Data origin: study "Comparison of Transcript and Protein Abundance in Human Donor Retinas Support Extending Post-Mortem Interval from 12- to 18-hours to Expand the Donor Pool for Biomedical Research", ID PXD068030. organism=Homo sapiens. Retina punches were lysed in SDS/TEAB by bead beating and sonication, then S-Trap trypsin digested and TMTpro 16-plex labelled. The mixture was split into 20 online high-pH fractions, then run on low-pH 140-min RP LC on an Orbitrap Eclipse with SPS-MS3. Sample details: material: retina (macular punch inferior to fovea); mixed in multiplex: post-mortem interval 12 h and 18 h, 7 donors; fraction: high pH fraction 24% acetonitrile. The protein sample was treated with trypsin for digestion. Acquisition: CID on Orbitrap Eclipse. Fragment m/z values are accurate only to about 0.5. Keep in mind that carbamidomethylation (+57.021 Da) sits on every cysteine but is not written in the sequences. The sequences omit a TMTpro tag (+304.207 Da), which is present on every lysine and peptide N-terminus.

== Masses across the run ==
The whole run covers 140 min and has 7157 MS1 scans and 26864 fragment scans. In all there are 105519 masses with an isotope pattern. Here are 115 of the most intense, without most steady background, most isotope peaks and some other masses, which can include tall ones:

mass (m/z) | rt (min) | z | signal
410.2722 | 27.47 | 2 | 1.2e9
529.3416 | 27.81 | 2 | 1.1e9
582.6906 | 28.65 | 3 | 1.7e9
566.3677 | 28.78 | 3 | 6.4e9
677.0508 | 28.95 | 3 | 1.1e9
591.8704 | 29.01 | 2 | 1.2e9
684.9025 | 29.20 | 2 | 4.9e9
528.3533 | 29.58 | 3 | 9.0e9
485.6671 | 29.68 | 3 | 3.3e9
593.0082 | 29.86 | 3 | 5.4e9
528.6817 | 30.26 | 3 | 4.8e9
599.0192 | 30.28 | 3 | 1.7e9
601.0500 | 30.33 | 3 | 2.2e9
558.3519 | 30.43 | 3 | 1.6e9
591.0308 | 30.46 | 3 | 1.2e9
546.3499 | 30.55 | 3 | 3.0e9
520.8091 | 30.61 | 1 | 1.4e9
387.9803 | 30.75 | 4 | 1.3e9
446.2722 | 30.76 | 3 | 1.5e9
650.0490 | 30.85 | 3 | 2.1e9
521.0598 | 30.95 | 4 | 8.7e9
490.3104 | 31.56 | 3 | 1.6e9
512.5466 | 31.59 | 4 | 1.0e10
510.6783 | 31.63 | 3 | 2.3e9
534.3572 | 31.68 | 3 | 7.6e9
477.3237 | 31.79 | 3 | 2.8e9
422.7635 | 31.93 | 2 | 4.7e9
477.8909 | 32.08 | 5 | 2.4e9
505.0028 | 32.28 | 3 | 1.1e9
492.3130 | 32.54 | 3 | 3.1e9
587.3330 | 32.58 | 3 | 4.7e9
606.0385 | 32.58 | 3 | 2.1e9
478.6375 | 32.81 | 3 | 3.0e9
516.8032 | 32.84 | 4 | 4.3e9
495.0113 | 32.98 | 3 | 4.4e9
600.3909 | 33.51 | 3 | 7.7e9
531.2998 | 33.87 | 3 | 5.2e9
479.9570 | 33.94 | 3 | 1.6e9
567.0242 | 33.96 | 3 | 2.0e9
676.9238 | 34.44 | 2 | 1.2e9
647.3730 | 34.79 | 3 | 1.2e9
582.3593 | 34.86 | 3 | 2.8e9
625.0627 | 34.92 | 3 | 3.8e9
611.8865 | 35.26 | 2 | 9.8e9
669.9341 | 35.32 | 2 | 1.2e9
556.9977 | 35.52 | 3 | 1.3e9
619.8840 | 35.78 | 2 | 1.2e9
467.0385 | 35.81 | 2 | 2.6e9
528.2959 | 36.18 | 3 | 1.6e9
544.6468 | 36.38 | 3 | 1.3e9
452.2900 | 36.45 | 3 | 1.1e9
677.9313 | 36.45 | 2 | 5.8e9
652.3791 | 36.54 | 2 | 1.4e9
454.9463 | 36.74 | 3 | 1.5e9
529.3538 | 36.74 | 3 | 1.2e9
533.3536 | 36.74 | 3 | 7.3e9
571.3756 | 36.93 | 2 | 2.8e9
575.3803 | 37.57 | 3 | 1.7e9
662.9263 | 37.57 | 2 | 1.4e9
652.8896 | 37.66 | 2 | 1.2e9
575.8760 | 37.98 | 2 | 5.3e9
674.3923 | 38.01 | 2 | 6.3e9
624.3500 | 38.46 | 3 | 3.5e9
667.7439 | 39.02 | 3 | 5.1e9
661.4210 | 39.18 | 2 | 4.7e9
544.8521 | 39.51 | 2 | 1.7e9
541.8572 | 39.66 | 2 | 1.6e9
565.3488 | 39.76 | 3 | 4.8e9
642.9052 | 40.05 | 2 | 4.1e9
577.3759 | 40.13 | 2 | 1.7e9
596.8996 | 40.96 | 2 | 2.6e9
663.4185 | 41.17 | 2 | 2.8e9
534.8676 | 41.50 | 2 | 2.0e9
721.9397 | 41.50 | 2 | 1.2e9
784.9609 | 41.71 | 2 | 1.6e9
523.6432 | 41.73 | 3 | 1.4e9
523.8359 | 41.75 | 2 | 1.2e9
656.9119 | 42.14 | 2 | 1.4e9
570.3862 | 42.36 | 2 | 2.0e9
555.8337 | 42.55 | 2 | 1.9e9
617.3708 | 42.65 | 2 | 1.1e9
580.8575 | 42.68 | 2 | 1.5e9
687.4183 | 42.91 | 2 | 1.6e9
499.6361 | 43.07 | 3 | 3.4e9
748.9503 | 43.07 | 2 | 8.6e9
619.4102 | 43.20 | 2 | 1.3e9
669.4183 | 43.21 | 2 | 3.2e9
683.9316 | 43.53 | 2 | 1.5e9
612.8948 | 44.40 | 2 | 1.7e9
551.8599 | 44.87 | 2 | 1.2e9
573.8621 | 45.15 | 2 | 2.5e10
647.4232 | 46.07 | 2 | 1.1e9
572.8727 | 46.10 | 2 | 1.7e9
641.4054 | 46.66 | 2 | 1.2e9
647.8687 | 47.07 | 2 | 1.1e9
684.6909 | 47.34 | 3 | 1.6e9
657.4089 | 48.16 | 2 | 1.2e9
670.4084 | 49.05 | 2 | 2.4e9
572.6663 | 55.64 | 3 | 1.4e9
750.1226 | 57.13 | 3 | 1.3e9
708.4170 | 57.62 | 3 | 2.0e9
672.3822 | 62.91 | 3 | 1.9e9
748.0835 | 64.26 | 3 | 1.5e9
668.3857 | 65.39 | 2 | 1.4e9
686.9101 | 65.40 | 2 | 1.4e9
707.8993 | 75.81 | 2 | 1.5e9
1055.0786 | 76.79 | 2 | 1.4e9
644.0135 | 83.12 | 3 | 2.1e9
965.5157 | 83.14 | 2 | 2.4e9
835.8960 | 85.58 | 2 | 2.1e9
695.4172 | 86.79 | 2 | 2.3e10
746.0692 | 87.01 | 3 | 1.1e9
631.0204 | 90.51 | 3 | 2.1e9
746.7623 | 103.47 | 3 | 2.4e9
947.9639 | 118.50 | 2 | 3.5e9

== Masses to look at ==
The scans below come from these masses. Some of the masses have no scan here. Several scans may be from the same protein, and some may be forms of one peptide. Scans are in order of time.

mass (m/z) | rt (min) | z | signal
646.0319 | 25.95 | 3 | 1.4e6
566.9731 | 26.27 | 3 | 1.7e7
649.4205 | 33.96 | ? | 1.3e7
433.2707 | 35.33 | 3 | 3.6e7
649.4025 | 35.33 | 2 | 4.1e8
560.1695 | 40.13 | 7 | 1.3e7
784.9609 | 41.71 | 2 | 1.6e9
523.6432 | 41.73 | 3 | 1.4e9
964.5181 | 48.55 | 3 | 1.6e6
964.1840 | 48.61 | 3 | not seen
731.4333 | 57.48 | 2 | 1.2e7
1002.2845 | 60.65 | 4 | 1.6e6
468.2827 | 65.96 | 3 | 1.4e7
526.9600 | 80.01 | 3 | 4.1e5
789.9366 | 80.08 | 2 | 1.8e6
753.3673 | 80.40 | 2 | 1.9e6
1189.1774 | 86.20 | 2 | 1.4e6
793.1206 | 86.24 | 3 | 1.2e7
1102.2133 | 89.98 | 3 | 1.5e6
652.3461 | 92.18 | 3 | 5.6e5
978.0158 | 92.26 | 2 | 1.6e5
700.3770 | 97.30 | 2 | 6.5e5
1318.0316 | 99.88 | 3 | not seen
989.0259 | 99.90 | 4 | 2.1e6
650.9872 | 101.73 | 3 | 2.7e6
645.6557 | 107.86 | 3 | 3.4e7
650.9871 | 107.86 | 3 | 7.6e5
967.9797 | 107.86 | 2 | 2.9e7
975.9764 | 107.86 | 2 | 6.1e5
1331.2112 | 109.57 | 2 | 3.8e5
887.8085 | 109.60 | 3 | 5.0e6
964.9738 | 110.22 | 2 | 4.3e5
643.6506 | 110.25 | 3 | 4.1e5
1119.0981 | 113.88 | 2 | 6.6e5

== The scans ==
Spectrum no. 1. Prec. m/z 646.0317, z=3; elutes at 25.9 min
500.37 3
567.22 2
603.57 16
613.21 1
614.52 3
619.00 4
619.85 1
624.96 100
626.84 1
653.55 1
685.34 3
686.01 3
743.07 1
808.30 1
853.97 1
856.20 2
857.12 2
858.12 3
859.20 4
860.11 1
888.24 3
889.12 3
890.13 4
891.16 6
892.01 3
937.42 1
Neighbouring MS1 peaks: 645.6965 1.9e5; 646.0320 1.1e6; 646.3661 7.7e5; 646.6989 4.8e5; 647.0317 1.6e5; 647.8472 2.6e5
Ion assignments:
ion	m/z
y6++	685.34
b2	567.22
b3++	500.37
b5-H2O++	603.57
Sequence: M(ox)DKPQNM(ox)K, probability 90%
From: Calcium-dependent secretion activator 1 (CADPS, Q9ULU8)

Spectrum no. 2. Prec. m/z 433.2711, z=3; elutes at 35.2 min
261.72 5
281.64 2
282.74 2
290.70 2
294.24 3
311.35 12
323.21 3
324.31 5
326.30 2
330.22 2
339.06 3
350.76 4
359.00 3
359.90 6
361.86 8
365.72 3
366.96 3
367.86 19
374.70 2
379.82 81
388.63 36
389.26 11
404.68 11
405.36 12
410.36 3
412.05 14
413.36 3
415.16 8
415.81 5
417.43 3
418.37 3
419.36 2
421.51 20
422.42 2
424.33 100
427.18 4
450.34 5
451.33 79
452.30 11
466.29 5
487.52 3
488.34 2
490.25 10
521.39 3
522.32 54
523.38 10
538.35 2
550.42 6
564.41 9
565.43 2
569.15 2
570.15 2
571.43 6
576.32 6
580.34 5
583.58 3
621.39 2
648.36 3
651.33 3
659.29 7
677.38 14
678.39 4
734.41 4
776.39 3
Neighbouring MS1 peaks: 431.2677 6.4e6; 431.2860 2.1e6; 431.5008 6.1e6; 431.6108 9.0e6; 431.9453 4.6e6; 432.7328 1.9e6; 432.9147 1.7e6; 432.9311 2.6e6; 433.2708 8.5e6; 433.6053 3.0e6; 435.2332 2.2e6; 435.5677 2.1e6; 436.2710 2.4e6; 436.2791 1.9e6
Ion assignments:
ion	m/z
y1	451.33
y2	564.41
y3	621.39
y3++	311.35
b3	580.34
b4	677.38
b5	734.41
b5++	367.86
b6++	424.33
y1 13C	452.30
y2 13C	565.43
b4 13C	678.39
Sequence: SSTPGLK, probability 85%
From: Transducin-like enhancer protein 3 (TLE3, Q04726)

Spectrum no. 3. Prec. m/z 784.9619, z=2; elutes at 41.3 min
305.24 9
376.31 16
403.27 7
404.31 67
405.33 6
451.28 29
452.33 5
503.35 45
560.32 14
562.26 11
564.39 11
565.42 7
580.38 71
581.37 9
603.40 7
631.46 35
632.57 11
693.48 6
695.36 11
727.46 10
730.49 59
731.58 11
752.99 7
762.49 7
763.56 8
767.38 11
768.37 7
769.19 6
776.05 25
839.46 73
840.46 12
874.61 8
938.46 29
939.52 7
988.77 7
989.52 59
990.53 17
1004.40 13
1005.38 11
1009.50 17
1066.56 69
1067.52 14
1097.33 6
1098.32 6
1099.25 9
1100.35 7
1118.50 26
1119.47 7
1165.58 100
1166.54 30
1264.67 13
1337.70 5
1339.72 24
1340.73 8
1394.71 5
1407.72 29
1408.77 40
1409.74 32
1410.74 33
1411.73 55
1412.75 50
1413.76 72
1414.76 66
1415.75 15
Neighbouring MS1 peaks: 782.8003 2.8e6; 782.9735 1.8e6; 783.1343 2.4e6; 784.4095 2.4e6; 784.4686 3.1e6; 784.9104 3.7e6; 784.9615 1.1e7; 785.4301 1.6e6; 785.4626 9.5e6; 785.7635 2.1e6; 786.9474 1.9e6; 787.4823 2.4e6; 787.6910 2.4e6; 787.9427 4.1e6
Ion assignments:
ion	m/z
y1	451.28
y2	580.38
y3	695.36
y5	839.46
y6	938.46
y7	1009.50
y8	1066.56
y9	1165.58
b1	404.31
b2	503.35
b3	560.32
b4	631.46
b5	730.49
b7	874.61
b8	989.52
b9	1118.50
y2-H2O	562.26
a1	376.31
a4	603.40
prec-H2O++	776.05
b1 13C	405.33
y1 13C	452.33
y2 13C	581.37
b4 13C	632.57
b5 13C	731.58
y5 13C	840.46
y6 13C	939.52
b8 13C	990.53
y8 13C	1067.52
b9 13C	1119.47
y9 13C	1166.54
Sequence: VVGAVGSDEK, probability 99%
From: Prostaglandin reductase 1 (PTGR1, Q14914)

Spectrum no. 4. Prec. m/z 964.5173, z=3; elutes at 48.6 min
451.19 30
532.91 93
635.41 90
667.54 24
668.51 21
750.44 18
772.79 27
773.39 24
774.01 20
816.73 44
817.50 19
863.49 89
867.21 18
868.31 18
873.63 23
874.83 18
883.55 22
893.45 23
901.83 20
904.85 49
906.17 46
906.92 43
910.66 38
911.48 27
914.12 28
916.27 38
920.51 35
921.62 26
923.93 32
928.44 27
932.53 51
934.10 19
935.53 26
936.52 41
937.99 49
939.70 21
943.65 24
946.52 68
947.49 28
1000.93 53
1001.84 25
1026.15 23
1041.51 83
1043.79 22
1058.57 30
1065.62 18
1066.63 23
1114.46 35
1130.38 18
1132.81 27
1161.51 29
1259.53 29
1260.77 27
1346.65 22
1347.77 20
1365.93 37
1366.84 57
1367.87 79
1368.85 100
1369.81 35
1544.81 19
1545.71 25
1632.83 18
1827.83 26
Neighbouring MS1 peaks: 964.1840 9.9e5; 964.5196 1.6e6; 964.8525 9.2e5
Ion assignments:
ion	m/z
y6++	532.91
y9++	667.54
y11	1544.81
y12++	816.73
y14++	901.83
y18++	1043.79
b12	1259.53
b13	1346.65
b18++	914.12
b19++	1130.38
b13 13C	1347.77
Sequence: AGEGSVGGGLAVSPNPGDKPMTQR selected as M+1, probability 60%
From: Membrane protein FAM174A (FAM174A, Q8TBP5), if the peptide is right

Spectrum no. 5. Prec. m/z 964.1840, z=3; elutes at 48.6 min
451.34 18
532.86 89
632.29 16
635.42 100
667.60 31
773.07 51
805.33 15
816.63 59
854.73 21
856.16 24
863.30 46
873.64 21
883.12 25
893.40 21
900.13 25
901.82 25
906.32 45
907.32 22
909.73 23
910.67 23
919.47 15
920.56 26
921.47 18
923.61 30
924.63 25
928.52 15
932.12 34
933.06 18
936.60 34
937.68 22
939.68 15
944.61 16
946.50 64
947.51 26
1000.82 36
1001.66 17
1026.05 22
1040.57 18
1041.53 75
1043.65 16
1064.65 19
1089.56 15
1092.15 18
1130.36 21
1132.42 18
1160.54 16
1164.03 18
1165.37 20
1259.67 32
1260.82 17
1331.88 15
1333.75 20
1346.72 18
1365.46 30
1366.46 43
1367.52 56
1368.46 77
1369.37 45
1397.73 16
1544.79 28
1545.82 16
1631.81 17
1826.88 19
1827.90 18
Ion assignments:
ion	m/z
y5	632.29
y6	1064.65
y6++	532.86
y9	1333.75
y9++	667.60
y11	1544.79
y11++	773.07
y12	1631.81
y12++	816.63
y14++	901.82
y18++	1043.65
y21++	1165.37
b6	805.33
b8	919.47
b10	1089.56
b11	1160.54
b12	1259.67
b13	1346.72
b18	1826.88
b19++	1130.36
b12 13C	1260.82
y11 13C	1545.82
b18 13C	1827.90
Sequence: AGEGSVGGGLAVSPNPGDKPMTQR, probability 90%
From: Membrane protein FAM174A (FAM174A, Q8TBP5)

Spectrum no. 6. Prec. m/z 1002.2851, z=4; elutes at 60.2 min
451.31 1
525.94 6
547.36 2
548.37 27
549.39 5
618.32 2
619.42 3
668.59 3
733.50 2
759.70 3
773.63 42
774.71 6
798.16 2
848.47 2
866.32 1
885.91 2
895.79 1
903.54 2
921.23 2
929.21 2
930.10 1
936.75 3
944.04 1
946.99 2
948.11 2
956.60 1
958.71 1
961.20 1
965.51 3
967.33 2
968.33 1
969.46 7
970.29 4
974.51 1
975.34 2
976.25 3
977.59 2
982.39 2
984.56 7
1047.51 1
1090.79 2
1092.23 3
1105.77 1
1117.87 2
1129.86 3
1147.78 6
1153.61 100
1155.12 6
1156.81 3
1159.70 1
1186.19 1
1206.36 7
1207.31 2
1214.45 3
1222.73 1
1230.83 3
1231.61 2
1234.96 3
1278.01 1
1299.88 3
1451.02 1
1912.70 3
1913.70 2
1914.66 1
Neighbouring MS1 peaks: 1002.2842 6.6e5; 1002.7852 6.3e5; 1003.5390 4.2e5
Ion assignments:
ion	m/z
y2	548.37
y3	619.42
y5	848.47
y20++	1230.83
b4++	525.94
b5	1147.78
b7++	668.59
b9++	773.63
b15++	1092.23
b16++	1156.81
b17++	1206.36
b27+++	1153.61
b5-H2O	1129.86
y2 13C	549.39
Sequence: SILKPSTPIPPQEGEEVGESSEEQDNAPK selected as M+1, probability 98%
From: Tight junction protein 2 (TJP2, Q9UDY2)

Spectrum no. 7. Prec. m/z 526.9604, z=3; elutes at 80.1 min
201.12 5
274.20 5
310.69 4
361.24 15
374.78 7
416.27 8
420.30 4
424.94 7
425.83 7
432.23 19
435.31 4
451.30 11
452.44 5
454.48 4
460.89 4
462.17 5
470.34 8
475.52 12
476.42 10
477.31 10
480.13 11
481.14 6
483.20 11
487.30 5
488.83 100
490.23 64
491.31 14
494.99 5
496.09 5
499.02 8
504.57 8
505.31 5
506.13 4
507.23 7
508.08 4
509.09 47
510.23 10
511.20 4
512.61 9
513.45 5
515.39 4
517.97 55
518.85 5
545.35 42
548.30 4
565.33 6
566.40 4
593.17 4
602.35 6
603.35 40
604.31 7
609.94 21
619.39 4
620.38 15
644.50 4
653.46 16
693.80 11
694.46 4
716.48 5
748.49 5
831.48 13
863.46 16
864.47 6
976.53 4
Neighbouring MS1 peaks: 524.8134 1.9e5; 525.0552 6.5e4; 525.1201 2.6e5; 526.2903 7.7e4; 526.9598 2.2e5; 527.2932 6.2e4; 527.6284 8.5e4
Ion assignments:
ion	m/z
y2	274.20
y3	361.24
y4	490.23
y5	603.35
y6	716.48
y7	831.48
y7++	416.27
b2	507.23
b3	620.38
b4	748.49
b5	863.46
b5++	432.23
b6	976.53
b6++	488.83
b7++	545.35
b8++	609.94
b9++	653.46
b3-H2O	602.35
b10-H2O++	693.80
y8++ or b6-H2O++	480.13
y4 13C	491.31
y5 13C	604.31
b5 13C	864.47
Sequence: SDIQDLLESVR, probability 99%
From: Cytospin-A (SPECC1L, Q69YQ0)

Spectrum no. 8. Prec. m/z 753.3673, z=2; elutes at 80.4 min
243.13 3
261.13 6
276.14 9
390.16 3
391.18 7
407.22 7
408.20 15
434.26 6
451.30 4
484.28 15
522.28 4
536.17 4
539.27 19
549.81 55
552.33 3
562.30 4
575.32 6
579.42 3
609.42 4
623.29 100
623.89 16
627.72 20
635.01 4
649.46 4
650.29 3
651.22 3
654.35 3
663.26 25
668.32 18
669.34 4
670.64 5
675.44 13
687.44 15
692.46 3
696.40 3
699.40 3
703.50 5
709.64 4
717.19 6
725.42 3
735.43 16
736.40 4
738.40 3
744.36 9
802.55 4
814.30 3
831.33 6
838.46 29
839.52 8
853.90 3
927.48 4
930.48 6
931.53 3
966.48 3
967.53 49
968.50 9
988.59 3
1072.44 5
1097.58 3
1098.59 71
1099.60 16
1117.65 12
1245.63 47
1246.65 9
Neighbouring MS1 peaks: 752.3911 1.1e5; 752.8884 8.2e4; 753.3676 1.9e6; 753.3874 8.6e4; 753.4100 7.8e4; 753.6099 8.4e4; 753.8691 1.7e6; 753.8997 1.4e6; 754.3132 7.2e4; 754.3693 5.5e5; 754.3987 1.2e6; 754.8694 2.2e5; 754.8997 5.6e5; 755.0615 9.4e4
Ion assignments:
ion	m/z
y2	261.13
y3	408.20
y4	539.27
y5	668.32
y6	831.33
y8	1072.44
b1	434.26
b2	562.30
b3	675.44
b4	838.46
b5	967.53
b6	1098.59
b7	1245.63
y2-H2O	243.13
y3-H2O	390.16
y3-NH3	391.18
y4-NH3	522.28
y6-NH3	814.30
y7-NH3	927.48
prec-H2O++	744.36
y5 13C	669.34
b4 13C	839.52
b5 13C	968.50
b6 13C	1099.60
b7 13C	1246.65
Sequence: EQLYEMFQN, probability 99%
From: Calcium-dependent secretion activator 1 (CADPS, Q9ULU8)

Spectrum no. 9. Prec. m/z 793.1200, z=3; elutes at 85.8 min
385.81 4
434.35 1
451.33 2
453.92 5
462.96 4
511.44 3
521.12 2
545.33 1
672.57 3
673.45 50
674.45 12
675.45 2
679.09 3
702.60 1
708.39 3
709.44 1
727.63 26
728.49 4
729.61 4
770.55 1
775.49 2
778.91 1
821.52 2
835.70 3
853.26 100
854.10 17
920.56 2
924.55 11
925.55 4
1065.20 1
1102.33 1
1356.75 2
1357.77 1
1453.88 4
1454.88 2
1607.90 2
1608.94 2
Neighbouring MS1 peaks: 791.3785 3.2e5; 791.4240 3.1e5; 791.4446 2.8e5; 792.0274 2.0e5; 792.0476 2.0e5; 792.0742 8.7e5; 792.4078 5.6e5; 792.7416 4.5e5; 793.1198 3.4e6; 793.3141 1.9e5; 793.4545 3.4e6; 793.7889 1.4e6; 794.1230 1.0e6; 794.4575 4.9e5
Ion assignments:
ion	m/z
y4	545.33
y5	708.39
y7	920.56
y11	1356.75
y11++	679.09
y12	1453.88
y12++	727.63
y14	1607.90
y15++	853.26
b4	673.45
b5++	385.81
b7	924.55
b7++	462.96
b8++	511.44
b14++	835.70
b4 13C	674.45
y5 13C	709.44
b7 13C	925.55
y11 13C	1357.77
y12 13C	1454.88
y14 13C	1608.94
Sequence: TGPLPPGPPPEIVIYQELR, probability 99%
From: Prostaglandin reductase 1 (PTGR1, Q14914)

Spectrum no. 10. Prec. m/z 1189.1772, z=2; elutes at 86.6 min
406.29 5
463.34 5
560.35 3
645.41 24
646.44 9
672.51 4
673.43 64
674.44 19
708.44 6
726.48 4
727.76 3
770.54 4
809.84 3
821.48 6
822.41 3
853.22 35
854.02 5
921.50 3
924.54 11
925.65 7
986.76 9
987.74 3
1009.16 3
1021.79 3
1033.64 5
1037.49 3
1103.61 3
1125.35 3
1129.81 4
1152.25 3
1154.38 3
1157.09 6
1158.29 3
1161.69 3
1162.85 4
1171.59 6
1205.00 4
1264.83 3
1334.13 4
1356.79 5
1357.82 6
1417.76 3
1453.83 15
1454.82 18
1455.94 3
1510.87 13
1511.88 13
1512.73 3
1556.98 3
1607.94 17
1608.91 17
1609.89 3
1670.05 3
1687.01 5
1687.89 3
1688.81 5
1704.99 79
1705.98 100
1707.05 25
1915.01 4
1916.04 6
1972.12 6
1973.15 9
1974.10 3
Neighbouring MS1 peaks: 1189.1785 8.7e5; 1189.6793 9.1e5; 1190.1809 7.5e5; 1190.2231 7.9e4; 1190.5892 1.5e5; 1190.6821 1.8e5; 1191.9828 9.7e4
The same neutral mass as scan 9, in a different charge state. Shared peaks include scan 9's b4, b7, y5, y11, y12, y14 and y15++.
Ion assignments:
ion	m/z
y5	708.44
y6	821.48
y8	1033.64
y11	1356.79
y12	1453.83
y13	1510.87
y14	1607.94
y15	1704.99
y15++	853.22
y17	1915.01
y18	1972.12
y18++	986.76
b1	406.29
b2	463.34
b3	560.35
b4	673.43
b5	770.54
b7	924.54
b13	1556.98
b14	1670.05
y15-H2O	1687.01
a4	645.41
b4 13C	674.44
y6 13C	822.41
b7 13C	925.65
y13 13C	1511.88
y14 13C	1608.91
y15 13C	1705.98
y17 13C	1916.04
Sequence: TGPLPPGPPPEIVIYQELR, probability 99%
From: Prostaglandin reductase 1 (PTGR1, Q14914)

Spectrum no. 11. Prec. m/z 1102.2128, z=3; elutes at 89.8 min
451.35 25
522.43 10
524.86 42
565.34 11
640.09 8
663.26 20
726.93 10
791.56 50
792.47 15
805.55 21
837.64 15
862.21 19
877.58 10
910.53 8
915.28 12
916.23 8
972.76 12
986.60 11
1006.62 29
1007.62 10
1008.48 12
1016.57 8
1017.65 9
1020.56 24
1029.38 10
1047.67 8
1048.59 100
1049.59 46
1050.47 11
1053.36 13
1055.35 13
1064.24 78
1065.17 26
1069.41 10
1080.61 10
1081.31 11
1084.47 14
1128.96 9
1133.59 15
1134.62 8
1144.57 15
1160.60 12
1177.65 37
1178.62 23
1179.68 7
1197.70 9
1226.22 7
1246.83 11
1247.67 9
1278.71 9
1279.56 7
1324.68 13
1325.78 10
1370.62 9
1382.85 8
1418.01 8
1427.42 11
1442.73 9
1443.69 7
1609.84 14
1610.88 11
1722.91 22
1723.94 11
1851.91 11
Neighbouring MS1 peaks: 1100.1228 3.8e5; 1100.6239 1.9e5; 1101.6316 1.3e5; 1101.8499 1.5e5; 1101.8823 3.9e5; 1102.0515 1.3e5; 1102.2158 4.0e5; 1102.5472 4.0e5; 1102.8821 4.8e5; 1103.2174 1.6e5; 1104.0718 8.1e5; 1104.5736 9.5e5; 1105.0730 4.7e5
Ion assignments:
ion	m/z
y1	451.35
y2	565.34
y4	791.56
y6	1048.59
y6++	524.86
y7	1177.65
y8	1324.68
y9++	726.93
b6	877.58
b7	1006.62
b12	1609.84
b12++	805.55
b13	1722.91
b13++	862.21
b14	1851.91
b16++	1064.24
b17++	1128.96
b22++	1427.42
y7-NH3	1160.60
b22-H2O++	1418.01
y20++ or b21++	1370.62
y4 13C	792.47
b7 13C	1007.62
y6 13C	1049.59
y7 13C	1178.62
y8 13C	1325.78
b12 13C	1610.88
b13 13C	1723.94
Sequence: MAGVTLESCQDIIEQFEPCPENK selected as M+1, probability 99%
From: 1-phosphatidylinositol 4,5-bisphosphate phosphodiesterase eta-2 (PLCH2, O75038)

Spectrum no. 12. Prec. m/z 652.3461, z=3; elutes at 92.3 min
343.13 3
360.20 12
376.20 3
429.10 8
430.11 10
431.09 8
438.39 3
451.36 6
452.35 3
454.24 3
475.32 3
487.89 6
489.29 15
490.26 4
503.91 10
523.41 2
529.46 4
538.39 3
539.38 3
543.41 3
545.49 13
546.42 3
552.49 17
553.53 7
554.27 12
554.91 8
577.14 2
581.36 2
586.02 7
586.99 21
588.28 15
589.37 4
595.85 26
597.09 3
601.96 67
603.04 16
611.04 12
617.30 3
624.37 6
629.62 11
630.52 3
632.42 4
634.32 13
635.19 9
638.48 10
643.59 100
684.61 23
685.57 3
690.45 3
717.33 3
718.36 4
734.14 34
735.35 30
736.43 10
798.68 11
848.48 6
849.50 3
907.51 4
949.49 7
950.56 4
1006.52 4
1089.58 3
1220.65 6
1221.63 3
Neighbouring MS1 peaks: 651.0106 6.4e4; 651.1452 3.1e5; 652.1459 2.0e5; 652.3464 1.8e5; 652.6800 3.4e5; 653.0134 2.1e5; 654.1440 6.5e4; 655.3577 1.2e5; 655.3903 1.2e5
Ion assignments:
ion	m/z
y3	360.20
y4	489.29
y5	588.28
y7	848.48
y8	949.49
y8++	475.32
b3	632.42
b5	907.51
b6	1006.52
b6++	503.91
b7++	554.27
b8	1220.65
b8++	611.04
b9++	684.61
b10++	734.14
b11++	798.68
y3-NH3	343.13
y6-H2O	717.33
y6-NH3	718.36
b7-H2O	1089.58
b7-H2O++	545.49
b8-H2O++	601.96
y4 13C	490.26
y5 13C	589.37
y7 13C	849.50
y8 13C	950.56
b8 13C	1221.63
Sequence: DVLCDVTIFVEGQR, probability 90%
From: Transcription regulator protein BACH1 (BACH1, O14867)

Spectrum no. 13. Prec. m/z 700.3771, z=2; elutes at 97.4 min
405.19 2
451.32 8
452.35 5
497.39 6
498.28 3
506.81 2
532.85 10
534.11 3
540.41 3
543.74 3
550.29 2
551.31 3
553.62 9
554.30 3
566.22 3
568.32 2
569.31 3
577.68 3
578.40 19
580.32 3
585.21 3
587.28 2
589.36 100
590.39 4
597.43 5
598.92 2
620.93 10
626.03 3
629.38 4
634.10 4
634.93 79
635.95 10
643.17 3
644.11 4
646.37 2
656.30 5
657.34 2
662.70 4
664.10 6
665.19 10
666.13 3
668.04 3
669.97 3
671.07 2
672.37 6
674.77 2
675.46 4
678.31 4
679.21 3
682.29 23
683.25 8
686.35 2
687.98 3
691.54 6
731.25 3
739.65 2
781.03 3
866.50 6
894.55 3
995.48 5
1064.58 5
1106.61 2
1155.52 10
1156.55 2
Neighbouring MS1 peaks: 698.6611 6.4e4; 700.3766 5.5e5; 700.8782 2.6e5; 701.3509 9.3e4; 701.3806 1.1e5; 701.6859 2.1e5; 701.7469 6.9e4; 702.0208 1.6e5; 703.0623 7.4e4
Ion assignments:
ion	m/z
y3	405.19
b5	866.50
b6	995.48
b7	1155.52
b7 13C	1156.55
Sequence: LDGLYECIL, probability 80%
From: Succinate dehydrogenase [ubiquinone] iron-sulfur subunit, mitochondrial (SDHB, P21912), if the peptide is right

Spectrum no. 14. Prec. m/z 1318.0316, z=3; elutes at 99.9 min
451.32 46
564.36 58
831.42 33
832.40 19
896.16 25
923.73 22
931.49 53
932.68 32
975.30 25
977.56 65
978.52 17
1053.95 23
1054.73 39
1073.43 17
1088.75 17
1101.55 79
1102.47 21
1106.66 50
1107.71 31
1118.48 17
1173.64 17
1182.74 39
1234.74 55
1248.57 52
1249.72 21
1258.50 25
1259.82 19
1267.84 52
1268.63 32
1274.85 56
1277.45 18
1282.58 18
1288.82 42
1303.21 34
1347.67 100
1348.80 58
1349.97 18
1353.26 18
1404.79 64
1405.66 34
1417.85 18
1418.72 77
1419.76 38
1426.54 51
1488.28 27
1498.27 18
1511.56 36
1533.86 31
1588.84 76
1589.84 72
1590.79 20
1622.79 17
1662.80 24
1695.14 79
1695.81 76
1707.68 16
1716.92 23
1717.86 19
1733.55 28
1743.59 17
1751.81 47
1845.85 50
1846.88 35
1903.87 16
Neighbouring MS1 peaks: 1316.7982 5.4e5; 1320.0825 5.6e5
Ion assignments:
ion	m/z
y1	451.32
y2	564.36
y6	977.56
y7	1106.66
y8	1234.74
y10	1404.79
y11	1533.86
y12++	831.42
y13++	896.16
y15++	975.30
y17++	1053.95
y18++	1118.48
y19++	1182.74
y21++	1267.84
y24++	1426.54
y26++	1511.56
b7	931.49
b9	1101.55
b10	1248.57
b12	1418.72
b14	1588.84
b15	1716.92
b16	1845.85
b16++	923.73
b23++	1274.85
b27++	1488.28
b31++	1695.14
b32++	1751.81
y19-H2O++	1173.64
y21-H2O++	1258.50
b24++ or y22++	1303.21
b11 or y9	1347.67
b7 13C	932.68
y6 13C	978.52
b9 13C	1102.47
y7 13C	1107.71
b10 13C	1249.72
y10 13C	1405.66
b12 13C	1419.76
b14 13C	1589.84
b15 13C	1717.86
b16 13C	1846.88
Sequence: LAGGNDVGIFVAGIQEGTSAEQEGLQEGDQILK, probability 99%
From: Tight junction protein 2 (TJP2, Q9UDY2)

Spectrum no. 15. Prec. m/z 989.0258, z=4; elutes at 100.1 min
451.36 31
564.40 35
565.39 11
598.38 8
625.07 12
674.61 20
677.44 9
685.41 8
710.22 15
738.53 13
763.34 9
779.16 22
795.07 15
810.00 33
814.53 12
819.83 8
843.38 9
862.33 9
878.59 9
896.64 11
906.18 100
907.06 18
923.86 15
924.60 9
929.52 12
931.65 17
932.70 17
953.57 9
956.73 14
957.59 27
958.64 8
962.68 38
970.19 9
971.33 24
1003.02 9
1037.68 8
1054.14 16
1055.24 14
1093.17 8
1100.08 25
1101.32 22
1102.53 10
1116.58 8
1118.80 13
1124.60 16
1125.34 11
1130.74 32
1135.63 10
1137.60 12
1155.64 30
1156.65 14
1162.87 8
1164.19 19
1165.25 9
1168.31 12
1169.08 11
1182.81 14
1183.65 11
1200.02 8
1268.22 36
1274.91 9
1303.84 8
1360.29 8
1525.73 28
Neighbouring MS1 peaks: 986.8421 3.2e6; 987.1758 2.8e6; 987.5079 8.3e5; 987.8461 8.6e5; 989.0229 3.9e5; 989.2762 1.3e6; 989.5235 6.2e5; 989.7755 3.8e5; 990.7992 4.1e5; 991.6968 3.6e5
Ion assignments:
ion	m/z
y1	451.36
y2	564.40
y3	677.44
y17++	1054.14
y18++	1118.80
y19++	1182.81
b16++	923.86
b18++	1003.02
b23++	1274.91
b6-H2O	814.53
y9++ or b11++	674.61
b7 or y14++	931.65
y2 13C	565.39
Sequence: LAGGNDVGIFVAGIQEGTSAEQEGLQEGDQILK selected as M+1, probability 60% or LAGGN(deam)DVGIFVAGIQEGTSAEQEGLQEGDQILK, probability 20% or LAGGNDVGIFVAGIQ(deam)EGTSAEQEGLQEGDQILK, probability 5%
From: Tight junction protein 2 (TJP2, Q9UDY2)

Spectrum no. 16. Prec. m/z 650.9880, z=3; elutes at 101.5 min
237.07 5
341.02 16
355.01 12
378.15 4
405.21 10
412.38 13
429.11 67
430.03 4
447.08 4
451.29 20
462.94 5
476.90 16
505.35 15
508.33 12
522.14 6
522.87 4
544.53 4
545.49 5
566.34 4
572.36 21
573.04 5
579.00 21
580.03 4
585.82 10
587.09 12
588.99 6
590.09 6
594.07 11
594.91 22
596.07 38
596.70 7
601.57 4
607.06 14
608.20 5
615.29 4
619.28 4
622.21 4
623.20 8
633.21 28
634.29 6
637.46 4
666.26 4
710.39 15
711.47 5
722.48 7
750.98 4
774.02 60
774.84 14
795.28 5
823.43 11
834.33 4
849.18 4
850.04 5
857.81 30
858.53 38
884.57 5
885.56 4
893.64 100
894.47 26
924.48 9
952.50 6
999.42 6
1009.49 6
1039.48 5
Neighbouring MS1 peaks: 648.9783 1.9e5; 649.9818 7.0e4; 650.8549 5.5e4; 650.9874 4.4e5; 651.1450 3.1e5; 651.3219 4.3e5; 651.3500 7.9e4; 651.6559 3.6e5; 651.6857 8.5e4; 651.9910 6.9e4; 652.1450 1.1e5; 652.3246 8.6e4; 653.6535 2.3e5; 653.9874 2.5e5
Ion assignments:
ion	m/z
y2	237.07
y4	405.21
y6	666.26
y7	795.28
y9	999.42
b3	710.39
b4	823.43
b4++	412.38
b5	952.50
b5++	476.90
b6	1009.49
b6++	505.35
b7++	579.00
b10++	774.02
b12++	857.81
b13++	893.64
a5 or y8-H2O	924.48
b3 13C	711.47
Sequence: EYIIEGFENM(ox)PAAF, probability 90%
From: Prostaglandin reductase 1 (PTGR1, Q14914)

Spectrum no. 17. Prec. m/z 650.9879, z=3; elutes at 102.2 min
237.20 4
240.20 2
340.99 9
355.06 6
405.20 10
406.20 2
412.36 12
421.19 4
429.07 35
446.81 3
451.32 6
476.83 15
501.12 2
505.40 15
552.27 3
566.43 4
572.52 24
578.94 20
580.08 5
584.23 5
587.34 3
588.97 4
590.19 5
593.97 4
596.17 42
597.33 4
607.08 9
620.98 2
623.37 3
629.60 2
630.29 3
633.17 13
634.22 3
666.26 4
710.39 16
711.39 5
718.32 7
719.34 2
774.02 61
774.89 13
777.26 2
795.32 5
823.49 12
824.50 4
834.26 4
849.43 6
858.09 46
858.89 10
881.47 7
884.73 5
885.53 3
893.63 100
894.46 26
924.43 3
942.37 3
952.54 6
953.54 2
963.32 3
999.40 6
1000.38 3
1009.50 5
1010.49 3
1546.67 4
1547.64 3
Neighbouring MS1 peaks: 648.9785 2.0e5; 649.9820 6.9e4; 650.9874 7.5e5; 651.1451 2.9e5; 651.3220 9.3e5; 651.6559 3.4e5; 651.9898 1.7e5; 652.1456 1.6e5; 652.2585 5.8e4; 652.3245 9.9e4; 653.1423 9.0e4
Same precursor as scan 16. Shared peaks include that scan's b10++, b12++, b13++, y2, y4, y6, y7 and y9.
Ion assignments:
ion	m/z
y2	237.20
y4	405.20
y5	552.27
y6	666.26
y7	795.32
y8	942.37
y9	999.40
b2	597.33
b3	710.39
b4	823.49
b4++	412.36
b5	952.54
b5++	476.83
b6	1009.50
b6++	505.40
b7++	578.94
b10	1546.67
b10++	774.02
b12++	858.09
b13++	893.63
b3 13C	711.39
b4 13C	824.50
b5 13C	953.54
y9 13C	1000.38
b6 13C	1010.49
b10 13C	1547.64
Sequence: EYIIEGFENM(ox)PAAF, probability 90%
From: Prostaglandin reductase 1 (PTGR1, Q14914)

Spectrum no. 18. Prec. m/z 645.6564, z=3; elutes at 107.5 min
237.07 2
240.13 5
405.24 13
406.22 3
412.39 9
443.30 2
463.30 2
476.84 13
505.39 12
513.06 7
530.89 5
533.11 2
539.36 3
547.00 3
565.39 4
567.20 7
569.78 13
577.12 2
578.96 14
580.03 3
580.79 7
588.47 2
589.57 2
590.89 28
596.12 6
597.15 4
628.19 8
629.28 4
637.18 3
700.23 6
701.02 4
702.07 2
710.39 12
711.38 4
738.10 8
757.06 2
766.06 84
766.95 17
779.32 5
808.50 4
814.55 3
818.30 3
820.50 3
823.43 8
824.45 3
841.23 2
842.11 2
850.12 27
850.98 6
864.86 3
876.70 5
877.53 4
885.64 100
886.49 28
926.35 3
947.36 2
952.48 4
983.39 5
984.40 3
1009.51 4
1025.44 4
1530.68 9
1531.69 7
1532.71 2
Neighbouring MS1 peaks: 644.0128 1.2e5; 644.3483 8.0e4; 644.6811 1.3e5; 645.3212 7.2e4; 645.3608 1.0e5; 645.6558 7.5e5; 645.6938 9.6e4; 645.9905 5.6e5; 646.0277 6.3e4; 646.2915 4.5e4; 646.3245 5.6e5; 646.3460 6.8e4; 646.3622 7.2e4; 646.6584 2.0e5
Against scan 17, this peptide measures about 15.99 Da lighter. Shared peaks include that scan's b4++, b5, b5++, b6, b6++, b7++, y2 and y4. Moved by the same mass, divided by the ion's charge: that scan's b10 to 1530.68, b10++ to 766.06, b12++ to 850.12, b13++ to 885.64, y7 to 779.32.
Ion assignments:
ion	m/z
y2	237.07
y4	405.24
y7	779.32
y8	926.35
y9	983.39
b3	710.39
b4	823.43
b4++	412.39
b5	952.48
b5++	476.84
b6	1009.51
b6++	505.39
b7++	578.96
b10	1530.68
b10++	766.06
b11++	814.55
b12++	850.12
b13++	885.64
b7-H2O++	569.78
b3 13C	711.38
b4 13C	824.45
y9 13C	984.40
b10 13C	1531.69
Sequence: EYIIEGFENMPAAF, probability 90%
From: Prostaglandin reductase 1 (PTGR1, Q14914)

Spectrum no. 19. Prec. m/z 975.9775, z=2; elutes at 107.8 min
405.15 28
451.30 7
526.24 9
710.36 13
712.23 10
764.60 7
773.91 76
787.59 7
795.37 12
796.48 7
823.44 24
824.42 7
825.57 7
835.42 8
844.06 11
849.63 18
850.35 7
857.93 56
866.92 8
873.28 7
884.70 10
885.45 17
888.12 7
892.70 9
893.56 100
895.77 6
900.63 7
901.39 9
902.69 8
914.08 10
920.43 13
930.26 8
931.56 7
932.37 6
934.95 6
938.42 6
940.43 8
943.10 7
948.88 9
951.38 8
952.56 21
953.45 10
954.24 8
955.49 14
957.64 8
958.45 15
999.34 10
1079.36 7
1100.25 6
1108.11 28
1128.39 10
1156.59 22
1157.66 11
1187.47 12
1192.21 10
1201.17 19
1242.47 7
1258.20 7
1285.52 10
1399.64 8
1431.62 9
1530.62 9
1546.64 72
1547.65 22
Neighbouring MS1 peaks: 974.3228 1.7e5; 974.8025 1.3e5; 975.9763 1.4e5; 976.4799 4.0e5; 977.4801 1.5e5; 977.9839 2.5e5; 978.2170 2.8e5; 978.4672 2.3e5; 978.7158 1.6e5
Same neutral mass as scan 17, at another charge, but 6 min later. Recurring here: that scan's b3, b4, b5, b10, y4, y7 and y9.
Ion assignments:
ion	m/z
y4	405.15
y7	795.37
y9	999.34
y10	1128.39
b3	710.36
b4	823.44
b5	952.56
b7	1156.59
b8	1285.52
b9	1399.64
b10	1546.64
y7 13C	796.48
b4 13C	824.42
b5 13C	953.45
b7 13C	1157.66
b10 13C	1547.65
Sequence: EYIIEGFENM(ox)PAAF, probability 99%
From: Prostaglandin reductase 1 (PTGR1, Q14914)

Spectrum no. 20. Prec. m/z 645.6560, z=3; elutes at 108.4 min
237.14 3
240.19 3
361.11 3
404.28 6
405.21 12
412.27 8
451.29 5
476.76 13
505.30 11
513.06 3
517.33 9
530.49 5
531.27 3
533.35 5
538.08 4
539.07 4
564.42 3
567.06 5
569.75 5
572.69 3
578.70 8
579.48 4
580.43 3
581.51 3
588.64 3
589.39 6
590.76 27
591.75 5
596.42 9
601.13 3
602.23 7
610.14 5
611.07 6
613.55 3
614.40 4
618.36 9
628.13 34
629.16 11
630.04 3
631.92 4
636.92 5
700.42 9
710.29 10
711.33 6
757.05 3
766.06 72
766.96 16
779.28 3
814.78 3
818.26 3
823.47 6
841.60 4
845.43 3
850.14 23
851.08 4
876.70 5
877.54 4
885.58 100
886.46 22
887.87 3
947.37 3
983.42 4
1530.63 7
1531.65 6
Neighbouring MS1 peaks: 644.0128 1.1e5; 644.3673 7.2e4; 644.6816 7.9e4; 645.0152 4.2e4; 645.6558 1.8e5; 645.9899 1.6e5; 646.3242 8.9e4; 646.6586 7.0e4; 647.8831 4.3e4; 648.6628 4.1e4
The same precursor as scan 18. Shared peaks include that scan's b10, b10++, b12++, b13++, y2, y4, y7 and y9.
Ion assignments:
ion	m/z
y2	237.14
y4	405.21
y7	779.28
y9	983.42
b3	710.29
b4	823.47
b5++	476.76
b6++	505.30
b9++	700.42
b10	1530.63
b10++	766.06
b12++	850.14
b13++	885.58
b3 13C	711.33
b10 13C	1531.65
Sequence: EYIIEGFENMPAAF, probability 90%
From: Prostaglandin reductase 1 (PTGR1, Q14914)

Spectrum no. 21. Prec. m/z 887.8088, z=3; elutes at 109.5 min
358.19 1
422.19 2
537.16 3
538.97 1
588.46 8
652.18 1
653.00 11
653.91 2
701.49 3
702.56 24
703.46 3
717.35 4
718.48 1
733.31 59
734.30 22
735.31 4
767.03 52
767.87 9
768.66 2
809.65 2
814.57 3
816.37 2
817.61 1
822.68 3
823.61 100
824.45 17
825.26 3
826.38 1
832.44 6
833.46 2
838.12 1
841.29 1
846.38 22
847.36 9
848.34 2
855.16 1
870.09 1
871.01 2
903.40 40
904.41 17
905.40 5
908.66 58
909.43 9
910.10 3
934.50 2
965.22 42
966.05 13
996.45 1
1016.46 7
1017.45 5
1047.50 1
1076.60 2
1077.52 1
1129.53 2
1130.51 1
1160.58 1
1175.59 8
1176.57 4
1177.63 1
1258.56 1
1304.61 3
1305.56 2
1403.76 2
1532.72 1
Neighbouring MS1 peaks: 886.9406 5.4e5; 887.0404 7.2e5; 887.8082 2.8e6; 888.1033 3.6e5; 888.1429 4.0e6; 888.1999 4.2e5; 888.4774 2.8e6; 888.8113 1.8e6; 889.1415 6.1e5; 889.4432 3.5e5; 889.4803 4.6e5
Ion assignments:
ion	m/z
y4	537.16
y6	733.31
y7	846.38
y8	903.40
y9	1016.46
y10	1129.53
b4	717.35
b5	832.44
b8	1175.59
b8++	588.46
b9	1304.61
b9++	653.00
b10	1403.76
b10++	702.56
b11++	767.03
b12++	823.61
b14++	908.66
b15++	965.22
b13-H2O++	871.01
b4 13C	718.48
y6 13C	734.30
b5 13C	833.46
y7 13C	847.36
y8 13C	904.41
y9 13C	1017.45
y10 13C	1130.51
b8 13C	1176.57
b9 13C	1305.56
Sequence: GEIIDPFVEVEIIGLPVDCSR, probability 99%
From: 1-phosphatidylinositol 4,5-bisphosphate phosphodiesterase eta-2 (PLCH2, O75038)

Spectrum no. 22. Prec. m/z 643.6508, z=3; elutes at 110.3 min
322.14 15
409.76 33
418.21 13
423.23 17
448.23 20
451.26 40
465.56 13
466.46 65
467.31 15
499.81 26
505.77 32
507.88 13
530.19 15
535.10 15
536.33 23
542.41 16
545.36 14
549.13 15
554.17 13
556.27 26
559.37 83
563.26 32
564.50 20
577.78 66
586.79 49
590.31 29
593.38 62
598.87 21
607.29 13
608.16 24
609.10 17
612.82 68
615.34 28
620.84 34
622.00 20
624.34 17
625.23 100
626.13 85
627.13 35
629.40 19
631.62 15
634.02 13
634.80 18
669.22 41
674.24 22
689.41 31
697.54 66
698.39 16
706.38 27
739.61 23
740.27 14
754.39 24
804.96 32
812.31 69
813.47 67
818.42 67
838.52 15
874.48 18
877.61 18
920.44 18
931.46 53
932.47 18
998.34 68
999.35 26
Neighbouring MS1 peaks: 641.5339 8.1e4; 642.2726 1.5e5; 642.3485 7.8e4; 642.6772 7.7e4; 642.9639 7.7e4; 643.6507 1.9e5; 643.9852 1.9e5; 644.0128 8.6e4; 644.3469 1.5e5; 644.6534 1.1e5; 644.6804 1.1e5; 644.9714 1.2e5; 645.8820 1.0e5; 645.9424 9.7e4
Ion assignments:
ion	m/z
y3	451.26
y6	812.31
y7	998.34
y7++	499.81
y8++	556.27
y9++	620.84
b3	590.31
b4	689.41
b5	818.42
b6	931.46
b6++	466.46
b7++	559.37
b9++	674.24
b6 13C	932.47
y7 13C	999.35
Sequence: DGIVELWDDMFER, probability 99%
From: Echinoderm microtubule-associated protein-like 6 (EML6, Q6ZMW3)

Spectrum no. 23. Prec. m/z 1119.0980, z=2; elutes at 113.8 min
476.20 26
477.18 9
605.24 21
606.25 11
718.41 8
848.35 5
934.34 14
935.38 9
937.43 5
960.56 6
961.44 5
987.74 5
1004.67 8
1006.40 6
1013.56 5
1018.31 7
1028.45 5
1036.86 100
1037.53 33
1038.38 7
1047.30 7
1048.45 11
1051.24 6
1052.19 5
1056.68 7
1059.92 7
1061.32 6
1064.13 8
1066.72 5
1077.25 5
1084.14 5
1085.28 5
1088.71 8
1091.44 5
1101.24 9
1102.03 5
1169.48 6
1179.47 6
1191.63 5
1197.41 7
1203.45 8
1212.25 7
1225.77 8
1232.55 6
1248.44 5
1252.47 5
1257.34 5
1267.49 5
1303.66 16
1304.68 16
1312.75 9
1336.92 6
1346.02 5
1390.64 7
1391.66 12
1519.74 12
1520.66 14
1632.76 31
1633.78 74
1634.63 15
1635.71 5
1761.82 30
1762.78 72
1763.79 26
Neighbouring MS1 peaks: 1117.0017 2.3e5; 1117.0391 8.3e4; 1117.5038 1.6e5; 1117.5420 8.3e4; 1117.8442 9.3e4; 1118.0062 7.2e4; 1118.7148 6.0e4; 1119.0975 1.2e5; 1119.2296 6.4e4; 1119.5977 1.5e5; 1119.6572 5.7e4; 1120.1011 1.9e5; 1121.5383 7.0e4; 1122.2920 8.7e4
Ion assignments:
ion	m/z
y4	476.20
y5	605.24
y6	718.41
y8	934.34
b6	960.56
b9	1303.66
b11	1519.74
b12	1632.76
b13	1761.82
y4 13C	477.18
y8 13C	935.38
b9 13C	1304.68
b11 13C	1520.66
Sequence: EVLNSITELSEIEPNVF, probability 99%
From: Golgi-specific brefeldin A-resistance guanine nucleotide exchange factor 1 (GBF1, Q92538)

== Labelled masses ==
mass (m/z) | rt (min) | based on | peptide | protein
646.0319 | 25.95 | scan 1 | M(ox)DKPQNM(ox)K | CADPS
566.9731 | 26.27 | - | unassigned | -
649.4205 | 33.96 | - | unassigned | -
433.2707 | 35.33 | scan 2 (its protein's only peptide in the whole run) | SSTPGLK | TLE3 (rests on one peptide)
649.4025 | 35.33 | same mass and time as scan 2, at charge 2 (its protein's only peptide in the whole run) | SSTPGLK | TLE3 (rests on one peptide)
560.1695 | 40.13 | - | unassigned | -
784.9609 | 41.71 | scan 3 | VVGAVGSDEK | PTGR1
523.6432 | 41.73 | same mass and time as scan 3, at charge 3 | VVGAVGSDEK | PTGR1
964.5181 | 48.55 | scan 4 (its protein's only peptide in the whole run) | AGEGSVGGGLAVSPNPGDKPMTQR selected as M+1 (uncertain) | FAM174A, if the peptide is right (rests on one peptide)
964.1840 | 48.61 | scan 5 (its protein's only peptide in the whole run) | AGEGSVGGGLAVSPNPGDKPMTQR | FAM174A (rests on one peptide)
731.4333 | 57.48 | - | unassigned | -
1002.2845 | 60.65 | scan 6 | SILKPSTPIPPQEGEEVGESSEEQDNAPK selected as M+1 | TJP2
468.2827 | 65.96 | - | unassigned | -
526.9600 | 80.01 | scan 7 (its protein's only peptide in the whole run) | SDIQDLLESVR | SPECC1L (rests on one peptide)
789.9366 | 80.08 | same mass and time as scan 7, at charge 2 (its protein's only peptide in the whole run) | SDIQDLLESVR | SPECC1L (rests on one peptide)
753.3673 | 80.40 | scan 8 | EQLYEMFQN | CADPS
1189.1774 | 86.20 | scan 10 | TGPLPPGPPPEIVIYQELR | PTGR1
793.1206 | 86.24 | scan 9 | TGPLPPGPPPEIVIYQELR | PTGR1
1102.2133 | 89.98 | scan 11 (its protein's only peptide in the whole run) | MAGVTLESCQDIIEQFEPCPENK selected as M+1 | PLCH2 (rests on one peptide)
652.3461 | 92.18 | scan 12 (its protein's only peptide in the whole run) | DVLCDVTIFVEGQR | BACH1 (rests on one peptide)
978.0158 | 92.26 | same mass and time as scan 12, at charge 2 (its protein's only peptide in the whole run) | DVLCDVTIFVEGQR | BACH1 (rests on one peptide)
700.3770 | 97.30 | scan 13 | LDGLYECIL (uncertain) | SDHB, if the peptide is right
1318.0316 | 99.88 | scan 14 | LAGGNDVGIFVAGIQEGTSAEQEGLQEGDQILK | TJP2
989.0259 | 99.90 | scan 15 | LAGGNDVGIFVAGIQEGTSAEQEGLQEGDQILK selected as M+1 (modification uncertain) | TJP2
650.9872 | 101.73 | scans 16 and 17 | EYIIEGFENM(ox)PAAF | PTGR1
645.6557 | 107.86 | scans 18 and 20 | EYIIEGFENMPAAF | PTGR1
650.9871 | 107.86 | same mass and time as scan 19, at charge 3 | EYIIEGFENM(ox)PAAF | PTGR1
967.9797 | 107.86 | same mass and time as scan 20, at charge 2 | EYIIEGFENMPAAF | PTGR1
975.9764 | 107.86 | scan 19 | EYIIEGFENM(ox)PAAF | PTGR1
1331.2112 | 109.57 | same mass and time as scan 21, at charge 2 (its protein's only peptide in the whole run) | GEIIDPFVEVEIIGLPVDCSR | PLCH2 (rests on one peptide)
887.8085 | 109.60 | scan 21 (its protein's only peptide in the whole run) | GEIIDPFVEVEIIGLPVDCSR | PLCH2 (rests on one peptide)
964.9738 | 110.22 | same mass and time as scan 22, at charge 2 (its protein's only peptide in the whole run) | DGIVELWDDMFER | EML6 (rests on one peptide)
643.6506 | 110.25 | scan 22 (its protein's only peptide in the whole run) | DGIVELWDDMFER | EML6 (rests on one peptide)
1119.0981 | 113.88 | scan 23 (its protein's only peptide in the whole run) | EVLNSITELSEIEPNVF | GBF1 (rests on one peptide)

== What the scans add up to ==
- Scans 1 and 8: 2 peptides of Calcium-dependent secretion activator 1 (CADPS, Q9ULU8). These scans cover residues 271-279 and 516-523 of its 1353 residues.
- Scans 3, 9, 10, 16, 17, 18, 19 and 20: 3 peptides of Prostaglandin reductase 1 (PTGR1, Q14914). These scans cover residues 169-178, 248-266 and 300-313 of its 329 residues.
- Scans 6, 14 and 15: 2 peptides of Tight junction protein 2 (TJP2, Q9UDY2). These scans cover residues 525-557 and 1048-1076 of its 1190 residues.
- Scans 11 and 21: 2 peptides of 1-phosphatidylinositol 4,5-bisphosphate phosphodiesterase eta-2 (PLCH2, O75038). These scans cover residues 273-295 and 782-802 of its 1416 residues.